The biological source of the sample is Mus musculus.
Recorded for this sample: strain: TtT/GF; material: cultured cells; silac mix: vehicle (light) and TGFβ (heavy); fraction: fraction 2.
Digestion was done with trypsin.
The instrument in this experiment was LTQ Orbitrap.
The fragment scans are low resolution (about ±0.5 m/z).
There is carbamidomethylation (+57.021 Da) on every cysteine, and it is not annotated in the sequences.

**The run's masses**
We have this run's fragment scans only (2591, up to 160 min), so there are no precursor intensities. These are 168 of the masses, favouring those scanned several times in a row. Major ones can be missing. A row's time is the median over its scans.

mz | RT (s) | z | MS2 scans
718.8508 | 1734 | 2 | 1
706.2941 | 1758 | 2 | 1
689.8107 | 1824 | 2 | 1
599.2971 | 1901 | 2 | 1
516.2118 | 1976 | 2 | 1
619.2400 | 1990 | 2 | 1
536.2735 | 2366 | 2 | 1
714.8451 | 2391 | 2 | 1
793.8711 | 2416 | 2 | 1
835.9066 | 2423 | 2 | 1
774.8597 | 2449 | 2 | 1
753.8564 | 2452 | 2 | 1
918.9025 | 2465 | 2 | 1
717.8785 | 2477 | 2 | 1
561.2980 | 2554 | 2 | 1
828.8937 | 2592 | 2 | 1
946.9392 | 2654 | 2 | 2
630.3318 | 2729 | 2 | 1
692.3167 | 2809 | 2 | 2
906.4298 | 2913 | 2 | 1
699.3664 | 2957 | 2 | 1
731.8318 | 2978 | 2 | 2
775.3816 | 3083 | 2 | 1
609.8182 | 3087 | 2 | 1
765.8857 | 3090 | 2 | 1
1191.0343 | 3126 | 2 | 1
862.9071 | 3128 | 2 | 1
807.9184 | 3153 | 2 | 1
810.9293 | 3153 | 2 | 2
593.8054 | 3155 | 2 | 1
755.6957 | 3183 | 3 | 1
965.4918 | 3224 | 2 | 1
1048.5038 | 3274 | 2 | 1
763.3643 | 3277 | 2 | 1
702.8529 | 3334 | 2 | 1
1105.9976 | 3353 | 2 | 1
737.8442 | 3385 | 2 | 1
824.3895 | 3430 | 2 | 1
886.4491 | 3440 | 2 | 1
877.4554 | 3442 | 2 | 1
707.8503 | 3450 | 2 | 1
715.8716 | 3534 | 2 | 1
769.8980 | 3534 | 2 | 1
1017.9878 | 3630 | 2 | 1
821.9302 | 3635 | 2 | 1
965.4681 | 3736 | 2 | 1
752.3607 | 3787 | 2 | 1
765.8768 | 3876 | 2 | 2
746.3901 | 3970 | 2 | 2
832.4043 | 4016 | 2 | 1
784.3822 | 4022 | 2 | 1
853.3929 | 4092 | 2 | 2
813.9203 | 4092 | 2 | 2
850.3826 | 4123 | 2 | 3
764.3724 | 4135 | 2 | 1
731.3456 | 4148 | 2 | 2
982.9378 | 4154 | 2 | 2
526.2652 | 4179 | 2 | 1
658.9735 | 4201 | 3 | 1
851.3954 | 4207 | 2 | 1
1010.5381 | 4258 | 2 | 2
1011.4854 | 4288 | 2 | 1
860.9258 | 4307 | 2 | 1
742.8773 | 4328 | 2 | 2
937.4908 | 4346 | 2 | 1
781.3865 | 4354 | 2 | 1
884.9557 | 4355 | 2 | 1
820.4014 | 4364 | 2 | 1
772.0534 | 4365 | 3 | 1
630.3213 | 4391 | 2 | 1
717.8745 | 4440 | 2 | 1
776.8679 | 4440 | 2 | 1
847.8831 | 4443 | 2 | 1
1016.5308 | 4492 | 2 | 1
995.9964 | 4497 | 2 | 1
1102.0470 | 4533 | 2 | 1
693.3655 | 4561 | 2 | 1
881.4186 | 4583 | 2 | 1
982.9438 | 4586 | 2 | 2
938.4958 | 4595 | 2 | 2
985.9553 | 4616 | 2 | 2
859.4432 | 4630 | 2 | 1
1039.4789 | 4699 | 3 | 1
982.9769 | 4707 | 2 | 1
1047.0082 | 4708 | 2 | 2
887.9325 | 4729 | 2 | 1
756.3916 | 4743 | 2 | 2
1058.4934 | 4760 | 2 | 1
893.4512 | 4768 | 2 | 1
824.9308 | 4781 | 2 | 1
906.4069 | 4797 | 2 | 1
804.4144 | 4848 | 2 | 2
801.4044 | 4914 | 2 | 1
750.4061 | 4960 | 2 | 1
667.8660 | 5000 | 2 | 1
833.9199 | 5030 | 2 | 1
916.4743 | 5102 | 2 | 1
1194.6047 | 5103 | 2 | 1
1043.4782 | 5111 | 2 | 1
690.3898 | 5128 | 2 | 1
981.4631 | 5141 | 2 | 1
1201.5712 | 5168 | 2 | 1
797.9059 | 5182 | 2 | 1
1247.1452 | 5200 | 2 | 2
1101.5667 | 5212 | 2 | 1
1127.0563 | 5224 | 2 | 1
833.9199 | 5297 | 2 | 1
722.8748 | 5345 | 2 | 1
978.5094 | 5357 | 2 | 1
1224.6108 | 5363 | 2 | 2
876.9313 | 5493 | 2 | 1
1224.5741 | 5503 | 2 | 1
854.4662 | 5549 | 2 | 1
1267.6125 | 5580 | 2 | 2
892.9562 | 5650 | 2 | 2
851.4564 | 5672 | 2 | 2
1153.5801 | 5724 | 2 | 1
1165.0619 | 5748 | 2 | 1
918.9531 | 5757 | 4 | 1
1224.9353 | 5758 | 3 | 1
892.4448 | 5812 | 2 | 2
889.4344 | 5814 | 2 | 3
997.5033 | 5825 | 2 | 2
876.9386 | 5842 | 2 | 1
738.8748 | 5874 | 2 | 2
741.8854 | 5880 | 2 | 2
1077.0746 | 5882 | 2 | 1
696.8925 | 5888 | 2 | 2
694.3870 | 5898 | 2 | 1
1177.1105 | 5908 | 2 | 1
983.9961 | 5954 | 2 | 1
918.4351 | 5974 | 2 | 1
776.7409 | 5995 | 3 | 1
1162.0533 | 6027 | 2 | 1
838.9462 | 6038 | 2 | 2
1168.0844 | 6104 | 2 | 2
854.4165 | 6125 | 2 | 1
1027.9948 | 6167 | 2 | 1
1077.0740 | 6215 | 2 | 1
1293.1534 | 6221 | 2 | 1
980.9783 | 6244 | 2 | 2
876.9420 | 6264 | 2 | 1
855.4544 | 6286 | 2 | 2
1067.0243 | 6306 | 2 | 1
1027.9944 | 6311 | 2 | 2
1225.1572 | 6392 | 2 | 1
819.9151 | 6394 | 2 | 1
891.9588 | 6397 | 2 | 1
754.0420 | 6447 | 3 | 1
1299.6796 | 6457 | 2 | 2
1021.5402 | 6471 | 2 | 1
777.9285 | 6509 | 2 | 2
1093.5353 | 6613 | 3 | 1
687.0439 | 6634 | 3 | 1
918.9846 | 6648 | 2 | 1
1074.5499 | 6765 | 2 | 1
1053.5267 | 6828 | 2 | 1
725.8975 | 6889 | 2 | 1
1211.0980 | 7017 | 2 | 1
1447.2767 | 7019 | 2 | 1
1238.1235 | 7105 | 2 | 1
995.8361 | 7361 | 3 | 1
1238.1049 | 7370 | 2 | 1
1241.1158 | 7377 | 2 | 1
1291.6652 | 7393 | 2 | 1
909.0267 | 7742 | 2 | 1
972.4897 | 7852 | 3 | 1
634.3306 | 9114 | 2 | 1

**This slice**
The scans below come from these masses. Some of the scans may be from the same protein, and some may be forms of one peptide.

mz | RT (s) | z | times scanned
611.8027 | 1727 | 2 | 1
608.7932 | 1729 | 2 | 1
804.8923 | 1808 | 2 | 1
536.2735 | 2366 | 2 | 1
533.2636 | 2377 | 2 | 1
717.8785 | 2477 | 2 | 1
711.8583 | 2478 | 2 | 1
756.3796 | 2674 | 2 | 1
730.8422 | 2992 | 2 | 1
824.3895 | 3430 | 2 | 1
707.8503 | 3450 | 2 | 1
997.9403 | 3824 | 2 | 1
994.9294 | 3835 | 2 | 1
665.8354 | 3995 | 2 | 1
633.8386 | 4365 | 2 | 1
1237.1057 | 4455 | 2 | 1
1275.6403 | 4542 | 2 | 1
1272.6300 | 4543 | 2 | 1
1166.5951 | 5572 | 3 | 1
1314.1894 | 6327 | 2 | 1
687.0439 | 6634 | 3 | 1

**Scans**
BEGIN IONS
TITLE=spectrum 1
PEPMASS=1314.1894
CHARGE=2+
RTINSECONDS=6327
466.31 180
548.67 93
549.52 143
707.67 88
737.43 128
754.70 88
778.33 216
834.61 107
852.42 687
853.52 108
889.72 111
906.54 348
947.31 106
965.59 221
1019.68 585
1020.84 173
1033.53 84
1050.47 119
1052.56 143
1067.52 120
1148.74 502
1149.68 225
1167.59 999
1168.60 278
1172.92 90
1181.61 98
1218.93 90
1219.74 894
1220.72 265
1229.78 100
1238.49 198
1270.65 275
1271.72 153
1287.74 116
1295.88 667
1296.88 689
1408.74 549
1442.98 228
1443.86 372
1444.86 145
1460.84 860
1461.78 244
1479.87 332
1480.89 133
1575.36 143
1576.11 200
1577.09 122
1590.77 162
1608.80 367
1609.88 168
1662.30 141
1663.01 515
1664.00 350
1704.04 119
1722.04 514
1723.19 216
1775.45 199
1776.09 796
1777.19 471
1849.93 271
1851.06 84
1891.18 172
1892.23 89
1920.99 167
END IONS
Proposed sequence: K[+6.0201]LEGDSTDLSDQIAELQAQIAELK[+6.0201]
Est. probability: 0.99
From: Myosin-9 (Myh9, Q8VDD5)
Annotated peaks: 466.31 [y4]; 707.67 [y6]; 906.54 [y8]; 1019.68 [y9]; 1148.74 [y10]; 1219.74 [y11]; 1460.84 [y13]; 1663.01 [y15]; 1776.09 [y16]; 1891.18 [y17]; 737.43 [b7]; 852.42 [b8]; 965.59 [b9]; 1052.56 [b10]; 1167.59 [b11]; 1408.74 [b13]; 1479.87 [b14]; 1608.80 [b15]; 1722.04 [b16]; 1849.93 [b17]; 1920.99 [b18]; 1443.86 [y13-NH3]; 1590.77 [b15-H2O]; 1181.61 [b22 2+ or y22-H2O 2+]; 853.52 [b8 iso1]; 1020.84 [y9 iso1]; 1168.60 [b11 iso1]; 1220.72 [y11 iso1]; 1444.86 [y13-NH3 iso1]; 1480.89 [b14 iso1]; 1609.88 [b15 iso1]; 1664.00 [y15 iso1]; 1723.19 [b16 iso1]; 1777.19 [y16 iso1]; 1851.06 [b17 iso1]; 1892.23 [y17 iso1]

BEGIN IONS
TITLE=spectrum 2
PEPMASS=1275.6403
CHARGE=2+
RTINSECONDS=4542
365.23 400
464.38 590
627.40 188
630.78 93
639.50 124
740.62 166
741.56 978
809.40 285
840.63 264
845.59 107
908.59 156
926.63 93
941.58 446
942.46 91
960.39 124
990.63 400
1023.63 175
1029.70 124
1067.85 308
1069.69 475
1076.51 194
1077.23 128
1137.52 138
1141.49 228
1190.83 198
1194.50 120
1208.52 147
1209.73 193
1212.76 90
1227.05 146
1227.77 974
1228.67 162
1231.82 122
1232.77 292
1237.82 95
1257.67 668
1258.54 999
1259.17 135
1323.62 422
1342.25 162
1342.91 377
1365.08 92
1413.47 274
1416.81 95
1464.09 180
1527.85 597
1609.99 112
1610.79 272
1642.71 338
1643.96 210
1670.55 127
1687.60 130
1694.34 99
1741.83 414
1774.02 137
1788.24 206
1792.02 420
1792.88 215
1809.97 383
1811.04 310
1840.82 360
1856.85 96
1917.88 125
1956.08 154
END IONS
Proposed sequence: GLVEPVDVVDNADGTQTVNYVPSR[+6.0201]
Est. probability: 0.99
From: Filamin-A (Flna, Q8BTM8)
Annotated peaks: 365.23 [y3]; 464.38 [y4]; 627.40 [y5]; 741.56 [y6]; 840.63 [y7]; 941.58 [y8]; 1069.69 [y9]; 1227.77 [y11]; 1342.91 [y12]; 1527.85 [y14]; 1642.71 [y15]; 1741.83 [y16]; 1840.82 [y17]; 1956.08 [y18]; 1076.51 [y20 2+]; 1141.49 [y21 2+]; 809.40 [b8]; 908.59 [b9]; 1023.63 [b10]; 1137.52 [b11]; 1208.52 [b12]; 1323.62 [b13]; 1609.99 [b16]; 1809.97 [b18]; 1209.73 [y11-H2O]; 1792.02 [b18-H2O]; 1190.83 [y22 2+ or b12-H2O]; 942.46 [y8 iso1]; 1228.67 [y11 iso1]; 1811.04 [b18 iso1]

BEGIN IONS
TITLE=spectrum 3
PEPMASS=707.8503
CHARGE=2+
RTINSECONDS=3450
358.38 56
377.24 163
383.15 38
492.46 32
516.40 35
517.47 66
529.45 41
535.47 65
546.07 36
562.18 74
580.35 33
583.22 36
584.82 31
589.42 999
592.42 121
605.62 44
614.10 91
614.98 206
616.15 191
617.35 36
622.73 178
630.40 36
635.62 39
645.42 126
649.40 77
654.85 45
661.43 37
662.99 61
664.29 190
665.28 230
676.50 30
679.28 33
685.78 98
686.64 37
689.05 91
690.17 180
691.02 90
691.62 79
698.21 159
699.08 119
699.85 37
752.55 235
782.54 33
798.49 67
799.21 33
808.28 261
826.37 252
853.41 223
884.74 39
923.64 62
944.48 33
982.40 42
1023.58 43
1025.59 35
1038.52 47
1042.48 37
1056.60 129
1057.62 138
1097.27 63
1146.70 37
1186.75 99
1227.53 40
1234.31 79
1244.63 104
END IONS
Proposed sequence: AVFDETYPDPVR[+6.0201]
Est. probability: 0.99
From: Alanine--tRNA ligase, cytoplasmic (Aars1, Q8BGQ7)
Annotated peaks: 377.24 [y3]; 492.46 [y4]; 589.42 [y5]; 752.55 [y6]; 853.41 [y7]; 1244.63 [y10]; 622.73 [y10 2+]; 562.18 [b5]; 826.37 [b7]; 1038.52 [b9]; 1227.53 [y10-NH3]; 808.28 [b7-H2O]

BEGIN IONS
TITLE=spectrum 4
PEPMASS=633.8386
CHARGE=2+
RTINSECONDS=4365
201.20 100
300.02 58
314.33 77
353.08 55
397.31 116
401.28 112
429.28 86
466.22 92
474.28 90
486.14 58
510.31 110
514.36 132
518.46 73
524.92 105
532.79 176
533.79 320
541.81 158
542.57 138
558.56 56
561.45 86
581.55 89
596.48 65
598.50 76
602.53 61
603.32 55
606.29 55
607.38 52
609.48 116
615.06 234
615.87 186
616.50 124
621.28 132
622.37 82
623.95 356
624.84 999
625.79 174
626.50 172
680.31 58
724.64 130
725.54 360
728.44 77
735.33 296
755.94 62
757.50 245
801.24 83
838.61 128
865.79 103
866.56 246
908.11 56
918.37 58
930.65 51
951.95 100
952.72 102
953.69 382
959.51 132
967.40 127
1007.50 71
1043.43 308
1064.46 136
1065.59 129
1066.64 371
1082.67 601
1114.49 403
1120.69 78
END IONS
Proposed sequence: AEIDLVCELAK[+6.0201]
Est. probability: 0.99
From: Monofunctional C1-tetrahydrofolate synthase, mitochondrial (Mthfd1l, Q3V3R1)
Annotated peaks: 466.22 [y4]; 626.50 [y5]; 725.54 [y6]; 838.61 [y7]; 953.69 [y8]; 1066.64 [y9]; 533.79 [y9 2+]; 598.50 [y10 2+]; 201.20 [b2]; 314.33 [b3]; 429.28 [b4]; 930.65 [b8]; 1043.43 [b9]; 1114.49 [b10]; 609.48 [y5-NH3]; 401.28 [a4]; 624.84 [parent-H2O 2+]

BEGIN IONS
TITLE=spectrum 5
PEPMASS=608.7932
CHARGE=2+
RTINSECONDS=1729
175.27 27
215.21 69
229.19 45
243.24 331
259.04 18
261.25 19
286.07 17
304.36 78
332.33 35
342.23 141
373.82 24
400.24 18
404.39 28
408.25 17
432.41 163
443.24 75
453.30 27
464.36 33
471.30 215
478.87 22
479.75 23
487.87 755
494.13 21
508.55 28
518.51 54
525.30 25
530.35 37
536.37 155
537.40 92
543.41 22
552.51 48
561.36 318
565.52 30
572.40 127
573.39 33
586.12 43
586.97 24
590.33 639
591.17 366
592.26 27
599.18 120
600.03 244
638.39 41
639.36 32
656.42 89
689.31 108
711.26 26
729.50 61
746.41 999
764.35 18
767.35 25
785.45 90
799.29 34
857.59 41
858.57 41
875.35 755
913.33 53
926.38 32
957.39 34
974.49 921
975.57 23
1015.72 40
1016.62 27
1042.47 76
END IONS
Proposed sequence: LEVEGQEQER
Est. probability: 0.99
From: Caldesmon 1 (Cald1, E9QA15)
Annotated peaks: 175.27 [y1]; 304.36 [y2]; 432.41 [y3]; 561.36 [y4]; 689.31 [y5]; 746.41 [y6]; 373.82 [y6 2+]; 875.35 [y7]; 974.49 [y8]; 487.87 [y8 2+]; 552.51 [y9 2+]; 243.24 [b2]; 342.23 [b3]; 471.30 [b4]; 656.42 [b6]; 785.45 [b7]; 1042.47 [b9]; 957.39 [y8-NH3]; 453.30 [b4-H2O]; 638.39 [b6-H2O]; 767.35 [b7-H2O]; 215.21 [a2]; 443.24 [a4]; 600.03 [parent-H2O 2+]; 975.57 [y8 iso1]

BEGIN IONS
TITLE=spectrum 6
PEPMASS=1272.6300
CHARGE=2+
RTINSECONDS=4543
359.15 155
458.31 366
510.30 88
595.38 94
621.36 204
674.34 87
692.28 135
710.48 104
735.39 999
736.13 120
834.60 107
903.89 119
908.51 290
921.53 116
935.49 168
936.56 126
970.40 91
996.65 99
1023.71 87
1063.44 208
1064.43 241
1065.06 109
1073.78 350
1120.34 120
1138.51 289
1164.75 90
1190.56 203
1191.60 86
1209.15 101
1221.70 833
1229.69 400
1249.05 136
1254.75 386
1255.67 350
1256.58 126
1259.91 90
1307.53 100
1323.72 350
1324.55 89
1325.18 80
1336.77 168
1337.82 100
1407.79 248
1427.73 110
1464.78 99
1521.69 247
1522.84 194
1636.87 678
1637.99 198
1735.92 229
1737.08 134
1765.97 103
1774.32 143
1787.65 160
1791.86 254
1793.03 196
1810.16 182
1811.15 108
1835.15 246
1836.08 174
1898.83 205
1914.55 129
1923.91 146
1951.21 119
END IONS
Relative to scan 2, this peptide measures about 6.02 Da lighter. Recurring here: scan 2's b9, b10 and b13. Shifted by that mass: that scan's y3 to 359.15, y4 to 458.31, y5 to 621.36, y6 to 735.39, y7 to 834.60.
Proposed sequence: GLVEPVDVVDNADGTQTVNYVPSR
Est. probability: 0.99
From: Filamin-A (Flna, Q8BTM8)
Annotated peaks: 359.15 [y3]; 458.31 [y4]; 621.36 [y5]; 735.39 [y6]; 834.60 [y7]; 935.49 [y8]; 1164.75 [y10]; 1221.70 [y11]; 1336.77 [y12]; 1407.79 [y13]; 1521.69 [y14]; 1636.87 [y15]; 1735.92 [y16]; 1073.78 [y20 2+]; 595.38 [b6]; 710.48 [b7]; 908.51 [b9]; 1023.71 [b10]; 1323.72 [b13]; 1923.91 [b19]; 1464.78 [b15-NH3]; 1791.86 [b18-H2O]; 936.56 [y8 iso1]; 1324.55 [b13 iso1]; 1337.82 [y12 iso1]; 1522.84 [y14 iso1]; 1637.99 [y15 iso1]; 1737.08 [y16 iso1]; 1793.03 [b18-H2O iso1]

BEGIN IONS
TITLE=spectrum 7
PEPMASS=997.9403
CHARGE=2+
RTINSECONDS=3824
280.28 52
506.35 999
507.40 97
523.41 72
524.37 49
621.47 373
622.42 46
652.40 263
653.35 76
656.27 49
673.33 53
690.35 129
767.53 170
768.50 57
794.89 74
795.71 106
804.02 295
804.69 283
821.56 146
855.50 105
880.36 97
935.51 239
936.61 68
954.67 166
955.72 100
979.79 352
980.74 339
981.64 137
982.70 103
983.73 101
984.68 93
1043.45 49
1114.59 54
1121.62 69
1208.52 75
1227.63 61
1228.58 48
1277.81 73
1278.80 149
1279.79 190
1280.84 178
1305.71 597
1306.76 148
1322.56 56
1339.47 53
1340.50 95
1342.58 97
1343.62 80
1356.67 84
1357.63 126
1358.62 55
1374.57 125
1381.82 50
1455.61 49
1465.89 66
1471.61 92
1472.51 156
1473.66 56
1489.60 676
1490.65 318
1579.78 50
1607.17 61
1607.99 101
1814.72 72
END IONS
Proposed sequence: WNDNCPSWNTVDPEVR[+6.0201]
Est. probability: 0.99
From: Calpain-2 catalytic subunit (Capn2, O08529)
Annotated peaks: 280.28 [y2]; 506.35 [y4]; 621.47 [y5]; 821.56 [y7]; 935.51 [y8]; 1121.62 [y9]; 1208.52 [y10]; 1305.71 [y11]; 1465.89 [y12]; 1579.78 [y13]; 690.35 [b5]; 1374.57 [b11]; 1489.60 [b12]; 1814.72 [b15]; 673.33 [b5-NH3]; 1043.45 [b8-NH3]; 1356.67 [b11-H2O]; 1357.63 [b11-NH3]; 1471.61 [b12-H2O]; 1472.51 [b12-NH3]; 507.40 [y4 iso1]; 622.42 [y5 iso1]; 936.61 [y8 iso1]; 1306.76 [y11 iso1]; 1358.62 [b11-NH3 iso1]; 1473.66 [b12-NH3 iso1]; 1490.65 [b12 iso1]

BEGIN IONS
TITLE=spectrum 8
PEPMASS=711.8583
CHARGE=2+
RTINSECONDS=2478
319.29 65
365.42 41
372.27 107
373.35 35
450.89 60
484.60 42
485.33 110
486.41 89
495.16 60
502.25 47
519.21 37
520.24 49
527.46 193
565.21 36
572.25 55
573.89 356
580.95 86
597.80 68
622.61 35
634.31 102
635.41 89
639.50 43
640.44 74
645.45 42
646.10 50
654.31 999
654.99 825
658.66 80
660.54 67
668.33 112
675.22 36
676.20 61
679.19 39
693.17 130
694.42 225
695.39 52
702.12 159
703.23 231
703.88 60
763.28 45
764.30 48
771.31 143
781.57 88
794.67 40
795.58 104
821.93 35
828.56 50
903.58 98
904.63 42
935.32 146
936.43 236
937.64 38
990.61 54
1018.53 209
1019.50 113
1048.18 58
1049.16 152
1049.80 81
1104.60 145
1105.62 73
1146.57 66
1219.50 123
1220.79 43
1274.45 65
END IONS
Proposed sequence: LYKDDQLLDDGK
Est. probability: 0.99
From: Elongin-B (Elob, P62869)
Annotated peaks: 319.29 [y3]; 660.54 [y6]; 903.58 [y8]; 1018.53 [y9]; 1146.57 [y10]; 573.89 [y10 2+]; 654.99 [y11 2+]; 520.24 [b4]; 763.28 [b6]; 1104.60 [b9]; 1219.50 [b10]; 502.25 [b4-H2O]; 703.23 [parent-H2O 2+]; 904.63 [y8 iso1]; 1019.50 [y9 iso1]; 1105.62 [b9 iso1]

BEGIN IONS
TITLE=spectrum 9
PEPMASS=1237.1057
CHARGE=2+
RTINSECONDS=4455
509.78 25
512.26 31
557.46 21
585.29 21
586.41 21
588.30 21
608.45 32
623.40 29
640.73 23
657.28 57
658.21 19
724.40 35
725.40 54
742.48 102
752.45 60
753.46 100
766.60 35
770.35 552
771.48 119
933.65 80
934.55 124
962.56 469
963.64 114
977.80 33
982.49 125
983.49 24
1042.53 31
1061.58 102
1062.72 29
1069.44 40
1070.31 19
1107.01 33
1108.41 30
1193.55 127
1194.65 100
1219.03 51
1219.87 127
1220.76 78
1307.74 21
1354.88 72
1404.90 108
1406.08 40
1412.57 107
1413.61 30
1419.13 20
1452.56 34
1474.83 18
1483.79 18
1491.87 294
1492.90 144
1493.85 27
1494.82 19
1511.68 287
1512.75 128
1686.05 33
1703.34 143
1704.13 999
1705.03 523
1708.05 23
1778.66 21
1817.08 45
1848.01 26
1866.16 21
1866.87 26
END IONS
Proposed sequence: FNEEHIPDSPFVVPVASPSGDAR[+6.0201]
Est. probability: 0.99
From: Filamin-A (Flna, Q8BTM8)
Annotated peaks: 608.45 [y6]; 766.60 [y8]; 962.56 [y10]; 1061.58 [y11]; 1307.74 [y13]; 1404.90 [y14]; 1491.87 [y15]; 1704.13 [y17]; 1817.08 [y18]; 977.80 [y19 2+]; 657.28 [b5]; 770.35 [b6]; 982.49 [b8]; 1069.44 [b9]; 1412.57 [b12]; 1511.68 [b13]; 1708.05 [b15]; 1866.16 [b17]; 933.65 [b17 2+]; 1474.83 [y15-NH3]; 1686.05 [y17-H2O]; 752.45 [b6-H2O]; 753.46 [b6-NH3]; 1848.01 [b17-H2O]; 742.48 [a6]; 658.21 [b5 iso1]; 771.48 [b6 iso1]; 963.64 [y10 iso1]; 983.49 [b8 iso1]; 1062.72 [y11 iso1]; 1070.31 [b9 iso1]; 1406.08 [y14 iso1]; 1413.61 [b12 iso1]; 1492.90 [y15 iso1]; 1512.75 [b13 iso1]; 1705.03 [y17 iso1]

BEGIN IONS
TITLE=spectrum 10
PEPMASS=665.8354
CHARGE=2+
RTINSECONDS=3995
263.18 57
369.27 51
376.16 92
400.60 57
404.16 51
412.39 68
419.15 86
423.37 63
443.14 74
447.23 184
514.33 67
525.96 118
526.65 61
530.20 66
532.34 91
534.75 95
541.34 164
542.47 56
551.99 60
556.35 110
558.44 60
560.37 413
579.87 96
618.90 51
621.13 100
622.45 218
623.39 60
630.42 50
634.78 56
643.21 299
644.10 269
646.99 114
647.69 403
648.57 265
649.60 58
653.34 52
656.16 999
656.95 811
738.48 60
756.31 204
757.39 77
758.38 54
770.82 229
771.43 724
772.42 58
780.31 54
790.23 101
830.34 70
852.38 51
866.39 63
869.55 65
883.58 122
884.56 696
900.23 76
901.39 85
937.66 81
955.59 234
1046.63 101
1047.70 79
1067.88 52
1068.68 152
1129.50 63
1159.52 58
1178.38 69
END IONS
Proposed sequence: FDLALTEEQMK[+6.0201]
Est. probability: 0.99
From: Large ribosomal subunit protein bL19m (Mrpl19, Q9D338)
Annotated peaks: 412.39 [y3]; 541.34 [y4]; 771.43 [y6]; 884.56 [y7]; 955.59 [y8]; 1068.68 [y9]; 534.75 [y9 2+]; 263.18 [b2]; 376.16 [b3]; 447.23 [b4]; 560.37 [b5]; 653.34 [y5-NH3]; 525.96 [y9-H2O 2+]; 901.39 [b8-H2O]; 532.34 [a5]

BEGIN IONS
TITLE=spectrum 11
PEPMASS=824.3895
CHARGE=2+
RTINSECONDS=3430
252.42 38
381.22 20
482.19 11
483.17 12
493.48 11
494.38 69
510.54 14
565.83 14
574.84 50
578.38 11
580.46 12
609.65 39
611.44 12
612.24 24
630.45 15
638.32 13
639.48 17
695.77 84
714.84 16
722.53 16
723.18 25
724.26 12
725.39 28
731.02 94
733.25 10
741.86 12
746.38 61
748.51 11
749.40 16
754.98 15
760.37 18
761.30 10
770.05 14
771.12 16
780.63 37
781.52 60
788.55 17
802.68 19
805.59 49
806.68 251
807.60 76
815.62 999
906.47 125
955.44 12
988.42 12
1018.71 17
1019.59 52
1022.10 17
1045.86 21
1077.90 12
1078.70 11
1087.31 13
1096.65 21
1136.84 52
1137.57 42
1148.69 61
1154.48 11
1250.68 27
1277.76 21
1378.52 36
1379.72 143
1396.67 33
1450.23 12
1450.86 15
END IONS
Proposed sequence: QELEEICHDLEAR[+6.0201]
Est. probability: 0.99
From: Myosin-9 (Myh9, Q8VDD5)
Annotated peaks: 252.42 [y2]; 381.22 [y3]; 494.38 [y4]; 746.38 [y6]; 906.47 [y7]; 1019.59 [y8]; 1148.69 [y9]; 574.84 [y9 2+]; 1277.76 [y10]; 695.77 [y11 2+]; 1396.67 [b11]; 612.24 [b5-NH3]; 725.39 [b6-NH3]; 1137.57 [b9-NH3]; 1250.68 [b10-NH3]; 1379.72 [b11-NH3]; 815.62 [parent-H2O 2+]

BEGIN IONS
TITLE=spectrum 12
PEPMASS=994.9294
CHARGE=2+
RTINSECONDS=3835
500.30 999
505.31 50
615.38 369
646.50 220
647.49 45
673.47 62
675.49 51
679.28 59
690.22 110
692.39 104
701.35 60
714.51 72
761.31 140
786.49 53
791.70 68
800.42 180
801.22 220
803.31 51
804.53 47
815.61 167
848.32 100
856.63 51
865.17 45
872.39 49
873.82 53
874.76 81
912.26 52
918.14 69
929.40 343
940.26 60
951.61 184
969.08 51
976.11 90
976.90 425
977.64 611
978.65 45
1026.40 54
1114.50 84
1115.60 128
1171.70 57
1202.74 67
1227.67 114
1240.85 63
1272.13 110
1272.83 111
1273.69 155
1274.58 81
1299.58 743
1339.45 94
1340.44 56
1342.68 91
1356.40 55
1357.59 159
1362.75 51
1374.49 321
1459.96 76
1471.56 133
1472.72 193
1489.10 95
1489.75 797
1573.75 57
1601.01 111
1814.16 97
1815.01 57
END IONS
Relative to scan 7, the neutral mass is about 6.02 Da lighter. Recurring here: that scan's b5, b11 and b12. Shifted by that mass: that scan's y4 to 500.30, y5 to 615.38, y7 to 815.61, y8 to 929.40, y9 to 1115.60.
Proposed sequence: WNDNCPSWNTVDPEVR
Est. probability: 0.99
From: Calpain-2 catalytic subunit (Capn2, O08529)
Annotated peaks: 500.30 [y4]; 615.38 [y5]; 714.51 [y6]; 815.61 [y7]; 929.40 [y8]; 1115.60 [y9]; 1202.74 [y10]; 1299.58 [y11]; 1573.75 [y13]; 690.22 [b5]; 1374.49 [b11]; 1489.75 [b12]; 1356.40 [b11-H2O]; 1357.59 [b11-NH3]; 1471.56 [b12-H2O]; 1472.72 [b12-NH3]

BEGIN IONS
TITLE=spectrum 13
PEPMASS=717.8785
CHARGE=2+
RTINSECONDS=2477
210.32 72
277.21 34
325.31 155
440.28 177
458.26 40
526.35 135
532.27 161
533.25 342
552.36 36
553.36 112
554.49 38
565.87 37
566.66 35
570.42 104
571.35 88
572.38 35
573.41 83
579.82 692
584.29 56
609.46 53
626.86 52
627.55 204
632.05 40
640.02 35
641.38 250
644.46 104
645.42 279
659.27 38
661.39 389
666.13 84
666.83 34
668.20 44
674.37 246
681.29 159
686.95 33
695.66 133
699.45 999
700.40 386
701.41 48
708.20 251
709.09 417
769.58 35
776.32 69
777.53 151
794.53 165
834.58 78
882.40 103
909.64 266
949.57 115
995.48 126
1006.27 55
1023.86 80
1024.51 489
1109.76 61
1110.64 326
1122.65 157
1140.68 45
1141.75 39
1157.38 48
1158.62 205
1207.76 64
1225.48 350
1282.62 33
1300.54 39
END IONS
Compared with scan 8, the neutral mass is about 12.04 Da heavier. Shifted by that mass, divided by the ion's charge: scan 8's y10 to 1158.62, y10 2+ to 579.82, y11 2+ to 661.39.
Proposed sequence: LYK[+6.0201]DDQLLDDGK[+6.0201]
Est. probability: 0.99
From: Elongin-B (Elob, P62869)
Annotated peaks: 210.32 [y2]; 325.31 [y3]; 440.28 [y4]; 553.36 [y5]; 794.53 [y7]; 909.64 [y8]; 1024.51 [y9]; 1158.62 [y10]; 579.82 [y10 2+]; 661.39 [y11 2+]; 277.21 [b2]; 526.35 [b4]; 641.38 [b5]; 769.58 [b6]; 882.40 [b7]; 995.48 [b8]; 1110.64 [b9]; 1225.48 [b10]; 1282.62 [b11]; 777.53 [y7-NH3]; 1140.68 [y10-H2O]; 1207.76 [b10-H2O]; 709.09 [parent-H2O 2+]; 554.49 [y5 iso1]; 1141.75 [y10-H2O iso1]

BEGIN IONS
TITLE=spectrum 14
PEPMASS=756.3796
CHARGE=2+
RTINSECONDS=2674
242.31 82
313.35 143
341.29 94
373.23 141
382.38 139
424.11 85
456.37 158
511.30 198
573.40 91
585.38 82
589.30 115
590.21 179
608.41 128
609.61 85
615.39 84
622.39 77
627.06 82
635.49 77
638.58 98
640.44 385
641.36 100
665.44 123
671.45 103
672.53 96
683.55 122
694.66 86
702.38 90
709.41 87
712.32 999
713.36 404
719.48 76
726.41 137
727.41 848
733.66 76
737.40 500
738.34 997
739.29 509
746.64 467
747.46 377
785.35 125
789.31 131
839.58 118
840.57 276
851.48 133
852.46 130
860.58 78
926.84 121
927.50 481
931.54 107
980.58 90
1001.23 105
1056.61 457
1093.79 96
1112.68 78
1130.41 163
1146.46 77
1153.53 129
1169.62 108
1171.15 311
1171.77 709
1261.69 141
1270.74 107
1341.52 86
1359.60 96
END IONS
Proposed sequence: LGAVDESLSEETQK[+6.0201]
Est. probability: 0.99
From: ERO1-like protein alpha (Ero1a, Q8R180)
Annotated peaks: 382.38 [y3]; 511.30 [y4]; 640.44 [y5]; 727.41 [y6]; 840.57 [y7]; 927.50 [y8]; 1056.61 [y9]; 1171.77 [y10]; 1270.74 [y11]; 671.45 [y12 2+]; 242.31 [b3]; 341.29 [b4]; 456.37 [b5]; 585.38 [b6]; 785.35 [b8]; 1130.41 [b11]; 1359.60 [b13]; 622.39 [y5-H2O]; 709.41 [y6-H2O]; 1153.53 [y10-H2O]; 1112.68 [b11-H2O]; 313.35 [a4]; 1341.52 [y12 or b13-H2O]; 641.36 [y5 iso1]

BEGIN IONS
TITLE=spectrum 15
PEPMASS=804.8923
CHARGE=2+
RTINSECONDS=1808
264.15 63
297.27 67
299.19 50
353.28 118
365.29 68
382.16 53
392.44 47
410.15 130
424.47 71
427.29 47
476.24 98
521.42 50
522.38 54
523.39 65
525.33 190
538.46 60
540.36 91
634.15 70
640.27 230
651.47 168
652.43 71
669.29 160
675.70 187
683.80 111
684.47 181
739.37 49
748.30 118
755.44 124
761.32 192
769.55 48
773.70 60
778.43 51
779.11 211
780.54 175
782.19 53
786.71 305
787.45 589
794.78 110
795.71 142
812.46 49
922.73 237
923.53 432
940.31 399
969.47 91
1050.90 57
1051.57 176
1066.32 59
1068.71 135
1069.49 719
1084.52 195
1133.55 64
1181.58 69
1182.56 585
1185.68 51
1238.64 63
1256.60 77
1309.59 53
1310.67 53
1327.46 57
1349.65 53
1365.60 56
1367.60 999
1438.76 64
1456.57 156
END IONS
Proposed sequence: LQGQLEQGDDTAAEK[+6.0201]
Est. probability: 0.99
From: ATP-binding cassette sub-family F member 1 (Abcf1, Q6P542)
Annotated peaks: 353.28 [y3]; 424.47 [y4]; 525.33 [y5]; 640.27 [y6]; 755.44 [y7]; 812.46 [y8]; 940.31 [y9]; 1069.49 [y10]; 1182.56 [y11]; 1367.60 [y13]; 684.47 [y13 2+]; 748.30 [y14 2+]; 299.19 [b3]; 427.29 [b4]; 540.36 [b5]; 669.29 [b6]; 969.47 [b9]; 1084.52 [b10]; 1185.68 [b11]; 1256.60 [b12]; 1327.46 [b13]; 1456.57 [b14]; 264.15 [y2-H2O]; 1051.57 [y10-H2O]; 1349.65 [y13-H2O]; 410.15 [b4-NH3]; 522.38 [b5-H2O]; 523.39 [b5-NH3]; 651.47 [b6-H2O]; 780.54 [b7-NH3]; 1238.64 [b12-H2O]; 1309.59 [b13-H2O]; 1438.76 [b14-H2O]; 795.71 [parent-H2O 2+]

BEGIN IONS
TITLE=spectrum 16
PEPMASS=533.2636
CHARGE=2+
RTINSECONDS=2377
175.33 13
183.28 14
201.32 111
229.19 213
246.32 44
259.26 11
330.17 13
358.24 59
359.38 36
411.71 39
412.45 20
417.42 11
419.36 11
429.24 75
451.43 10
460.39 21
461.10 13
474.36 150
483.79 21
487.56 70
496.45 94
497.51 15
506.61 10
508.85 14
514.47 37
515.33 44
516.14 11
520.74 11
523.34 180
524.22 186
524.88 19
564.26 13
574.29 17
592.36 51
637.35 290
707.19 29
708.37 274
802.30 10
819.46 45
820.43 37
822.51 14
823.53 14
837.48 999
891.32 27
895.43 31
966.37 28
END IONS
Proposed sequence: VEEAYDLAR
Est. probability: 0.99
From: Proteasome subunit beta type-5 (Psmb5, O55234)
Annotated peaks: 246.32 [y2]; 474.36 [y4]; 637.35 [y5]; 708.37 [y6]; 837.48 [y7]; 966.37 [y8]; 483.79 [y8 2+]; 229.19 [b2]; 358.24 [b3]; 429.24 [b4]; 592.36 [b5]; 891.32 [b8]; 819.46 [y7-H2O]; 201.32 [a2]; 524.22 [parent-H2O 2+]

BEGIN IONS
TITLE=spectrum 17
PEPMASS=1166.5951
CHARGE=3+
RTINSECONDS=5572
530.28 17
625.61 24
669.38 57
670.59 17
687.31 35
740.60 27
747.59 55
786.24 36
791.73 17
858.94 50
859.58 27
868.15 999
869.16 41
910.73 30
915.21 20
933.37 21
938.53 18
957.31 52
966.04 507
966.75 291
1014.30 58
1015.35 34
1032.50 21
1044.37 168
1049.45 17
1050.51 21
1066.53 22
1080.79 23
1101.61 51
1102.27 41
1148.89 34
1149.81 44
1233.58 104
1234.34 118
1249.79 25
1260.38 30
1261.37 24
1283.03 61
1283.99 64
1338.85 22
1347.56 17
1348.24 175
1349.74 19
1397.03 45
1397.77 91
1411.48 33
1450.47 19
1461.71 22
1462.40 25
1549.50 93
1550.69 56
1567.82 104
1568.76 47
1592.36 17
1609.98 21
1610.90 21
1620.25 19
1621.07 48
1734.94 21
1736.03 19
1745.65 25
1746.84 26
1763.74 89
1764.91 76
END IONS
Proposed sequence: EEGPYEVEVTYDGVPVPGSPFPLEAVAPTK[+6.0201]PSK[+6.0201]
Est. probability: 0.99
From: Filamin-A (Flna, Q8BTM8)
Annotated peaks: 669.38 [y6]; 740.60 [y7]; 910.73 [y9]; 1249.79 [y12]; 625.61 [y12 2+]; 747.59 [y14 2+]; 1734.94 [y17]; 868.15 [y17 2+]; 966.04 [y19 2+]; 1044.37 [y21 2+]; 1101.61 [y22 2+]; 1233.58 [y24 2+]; 933.37 [b8]; 1032.50 [b9]; 1411.48 [b12]; 1567.82 [b14]; 1763.74 [b16]; 687.31 [b6-H2O]; 1549.50 [b14-H2O]; 1550.69 [b14-H2O iso1]; 1568.76 [b14 iso1]; 1736.03 [y17 iso1]; 1764.91 [b16 iso1]

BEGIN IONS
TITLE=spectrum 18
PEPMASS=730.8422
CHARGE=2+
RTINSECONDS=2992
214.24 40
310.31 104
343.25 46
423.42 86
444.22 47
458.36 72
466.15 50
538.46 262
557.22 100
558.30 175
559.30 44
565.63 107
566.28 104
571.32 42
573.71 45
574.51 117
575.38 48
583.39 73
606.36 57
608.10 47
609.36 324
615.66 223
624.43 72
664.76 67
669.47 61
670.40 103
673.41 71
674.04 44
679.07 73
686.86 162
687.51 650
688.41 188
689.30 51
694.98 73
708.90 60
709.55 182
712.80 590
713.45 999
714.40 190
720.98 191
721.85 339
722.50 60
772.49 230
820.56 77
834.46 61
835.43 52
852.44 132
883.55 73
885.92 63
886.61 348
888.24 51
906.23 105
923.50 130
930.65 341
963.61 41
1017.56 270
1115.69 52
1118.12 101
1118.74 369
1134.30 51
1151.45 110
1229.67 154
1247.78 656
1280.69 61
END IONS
Proposed sequence: NVETMNYADIER[+6.0201]
Est. probability: 0.99
From: Dihydrolipoyllysine-residue succinyltransferase component of 2-oxoglutarate dehydrogenase complex, mitochondrial (Dlst, Q9D2G2)
Annotated peaks: 310.31 [y2]; 423.42 [y3]; 538.46 [y4]; 609.36 [y5]; 772.49 [y6]; 886.61 [y7]; 1017.56 [y8]; 1118.74 [y9]; 1247.78 [y10]; 624.43 [y10 2+]; 674.04 [y11 2+]; 214.24 [b2]; 343.25 [b3]; 444.22 [b4]; 852.44 [b7]; 923.50 [b8]; 1151.45 [b10]; 1280.69 [b11]; 1229.67 [y10-H2O]; 615.66 [y10-H2O 2+]; 557.22 [b5-H2O]; 558.30 [b5-NH3]; 834.46 [b7-H2O]; 721.85 [parent-H2O 2+]; 559.30 [b5-NH3 iso1]

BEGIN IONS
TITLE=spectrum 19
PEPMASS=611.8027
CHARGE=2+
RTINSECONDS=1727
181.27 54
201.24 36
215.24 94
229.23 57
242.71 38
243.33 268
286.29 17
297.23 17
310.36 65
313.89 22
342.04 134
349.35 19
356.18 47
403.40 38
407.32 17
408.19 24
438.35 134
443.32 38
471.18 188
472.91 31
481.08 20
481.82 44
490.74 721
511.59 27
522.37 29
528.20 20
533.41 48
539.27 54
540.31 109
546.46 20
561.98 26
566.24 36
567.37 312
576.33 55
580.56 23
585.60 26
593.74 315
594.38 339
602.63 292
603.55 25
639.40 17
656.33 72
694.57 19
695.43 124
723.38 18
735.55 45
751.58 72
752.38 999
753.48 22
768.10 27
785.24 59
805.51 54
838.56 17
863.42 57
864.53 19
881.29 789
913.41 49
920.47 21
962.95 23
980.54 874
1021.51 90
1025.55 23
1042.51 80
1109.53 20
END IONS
Against scan 5, this peptide measures about 6.02 Da heavier. Shared peaks include that scan's b2, b3, b4, b6, b7 and b9. Moved by the same mass: that scan's y1 to 181.27, y2 to 310.36, y3 to 438.35, y4 to 567.37, y5 to 695.43.
Proposed sequence: LEVEGQEQER[+6.0201]
Est. probability: 0.99
From: Caldesmon 1 (Cald1, E9QA15)
Annotated peaks: 181.27 [y1]; 310.36 [y2]; 438.35 [y3]; 567.37 [y4]; 695.43 [y5]; 752.38 [y6]; 881.29 [y7]; 980.54 [y8]; 490.74 [y8 2+]; 243.33 [b2]; 342.04 [b3]; 471.18 [b4]; 656.33 [b6]; 785.24 [b7]; 913.41 [b8]; 1042.51 [b9]; 863.42 [y7-H2O]; 1025.55 [b9-NH3]; 215.24 [a2]; 443.32 [a4]; 602.63 [parent-H2O 2+]; 753.48 [y6 iso1]

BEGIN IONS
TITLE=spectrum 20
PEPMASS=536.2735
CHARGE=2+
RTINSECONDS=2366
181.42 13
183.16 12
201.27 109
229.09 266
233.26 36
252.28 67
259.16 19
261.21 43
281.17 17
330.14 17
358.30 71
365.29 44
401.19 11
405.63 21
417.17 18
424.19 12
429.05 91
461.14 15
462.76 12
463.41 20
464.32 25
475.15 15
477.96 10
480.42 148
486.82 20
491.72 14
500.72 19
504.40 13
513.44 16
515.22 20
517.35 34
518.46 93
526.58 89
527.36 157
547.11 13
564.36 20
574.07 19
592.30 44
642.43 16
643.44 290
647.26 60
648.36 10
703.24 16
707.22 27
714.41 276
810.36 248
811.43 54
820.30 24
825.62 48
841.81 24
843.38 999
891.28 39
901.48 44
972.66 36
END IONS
Compared with scan 16, the neutral mass is about 6.02 Da heavier. The peaks in common include scan 16's b2, b3, b4, b5 and b8. Moved by the same mass: scan 16's y2 to 252.28, y4 to 480.42, y5 to 643.44, y6 to 714.41, y7 to 843.38.
Proposed sequence: VEEAYDLAR[+6.0201]
Est. probability: 0.99
From: Proteasome subunit beta type-5 (Psmb5, O55234)
Annotated peaks: 252.28 [y2]; 365.29 [y3]; 480.42 [y4]; 643.44 [y5]; 714.41 [y6]; 843.38 [y7]; 972.66 [y8]; 229.09 [b2]; 358.30 [b3]; 429.05 [b4]; 592.30 [b5]; 707.22 [b6]; 820.30 [b7]; 891.28 [b8]; 825.62 [y7-H2O]; 201.27 [a2]; 564.36 [a5]; 527.36 [parent-H2O 2+]

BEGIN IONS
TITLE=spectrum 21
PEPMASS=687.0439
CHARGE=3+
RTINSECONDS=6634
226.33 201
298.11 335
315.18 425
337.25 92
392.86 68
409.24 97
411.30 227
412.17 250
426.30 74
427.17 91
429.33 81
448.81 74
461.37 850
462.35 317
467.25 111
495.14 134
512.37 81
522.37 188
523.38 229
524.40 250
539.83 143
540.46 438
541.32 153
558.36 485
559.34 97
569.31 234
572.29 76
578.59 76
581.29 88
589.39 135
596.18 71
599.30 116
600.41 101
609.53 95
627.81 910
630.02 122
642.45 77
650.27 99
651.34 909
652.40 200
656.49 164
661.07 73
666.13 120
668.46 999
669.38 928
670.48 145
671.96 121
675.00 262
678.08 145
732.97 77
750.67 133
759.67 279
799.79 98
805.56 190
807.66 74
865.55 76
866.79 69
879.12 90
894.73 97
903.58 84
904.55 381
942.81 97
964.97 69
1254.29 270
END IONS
Proposed sequence: EIADLGEALATAVIPQWQK[+6.0201]
Est. probability: 0.99
From: Alanine--tRNA ligase, cytoplasmic (Aars1, Q8BGQ7)
Annotated peaks: 467.25 [y3]; 298.11 [y4 2+]; 805.56 [y6]; 904.55 [y7]; 759.67 [y14 2+]; 429.33 [b4]; 599.30 [b6]; 578.59 [b12 2+]; 627.81 [b13 2+]; 732.97 [b15 2+]; 750.67 [y14-H2O 2+]; 411.30 [b4-H2O]; 524.40 [b5-H2O]; 581.29 [b6-H2O]; 569.31 [b12-H2O 2+]

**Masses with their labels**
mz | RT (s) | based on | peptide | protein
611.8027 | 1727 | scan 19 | LEVEGQEQER[+6.0201] | Cald1
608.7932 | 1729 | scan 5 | LEVEGQEQER | Cald1
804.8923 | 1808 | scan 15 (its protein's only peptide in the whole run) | LQGQLEQGDDTAAEK[+6.0201] | Abcf1 (rests on one peptide)
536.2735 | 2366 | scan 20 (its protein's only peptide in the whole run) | VEEAYDLAR[+6.0201] | Psmb5 (rests on one peptide)
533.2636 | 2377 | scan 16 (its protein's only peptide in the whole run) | VEEAYDLAR | Psmb5 (rests on one peptide)
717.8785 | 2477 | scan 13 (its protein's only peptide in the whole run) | LYK[+6.0201]DDQLLDDGK[+6.0201] | Elob (rests on one peptide)
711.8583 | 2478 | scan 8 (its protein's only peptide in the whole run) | LYKDDQLLDDGK | Elob (rests on one peptide)
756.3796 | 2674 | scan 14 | LGAVDESLSEETQK[+6.0201] | Ero1a
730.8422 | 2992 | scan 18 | NVETMNYADIER[+6.0201] | Dlst
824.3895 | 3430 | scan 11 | QELEEICHDLEAR[+6.0201] | Myh9
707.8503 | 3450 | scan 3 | AVFDETYPDPVR[+6.0201] | Aars1
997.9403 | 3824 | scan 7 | WNDNCPSWNTVDPEVR[+6.0201] | Capn2
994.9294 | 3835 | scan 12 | WNDNCPSWNTVDPEVR | Capn2
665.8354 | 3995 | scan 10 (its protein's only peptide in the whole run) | FDLALTEEQMK[+6.0201] | Mrpl19 (rests on one peptide)
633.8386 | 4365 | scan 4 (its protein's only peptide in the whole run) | AEIDLVCELAK[+6.0201] | Mthfd1l (rests on one peptide)
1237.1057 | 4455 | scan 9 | FNEEHIPDSPFVVPVASPSGDAR[+6.0201] | Flna
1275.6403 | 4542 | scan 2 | GLVEPVDVVDNADGTQTVNYVPSR[+6.0201] | Flna
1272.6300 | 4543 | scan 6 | GLVEPVDVVDNADGTQTVNYVPSR | Flna
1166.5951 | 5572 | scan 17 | EEGPYEVEVTYDGVPVPGSPFPLEAVAPTK[+6.0201]PSK[+6.0201] | Flna
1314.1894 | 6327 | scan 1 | K[+6.0201]LEGDSTDLSDQIAELQAQIAELK[+6.0201] | Myh9
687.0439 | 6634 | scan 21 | EIADLGEALATAVIPQWQK[+6.0201] | Aars1

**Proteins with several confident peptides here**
- Scans 1 and 11: 2 peptides of Myosin-9 (Myh9, Q8VDD5). These scans cover residues 911-923 and 1052-1075 of its 1960 residues.
- Scans 2, 6, 9 and 17: 3 peptides of Filamin-A (Flna, Q8BTM8). These scans cover residues 1037-1069, 1492-1515 and 2311-2333 of its 2647 residues.
- Scans 3 and 21: 2 peptides of Alanine--tRNA ligase, cytoplasmic (Aars1, Q8BGQ7). These scans cover residues 684-695 and 794-812 of its 968 residues.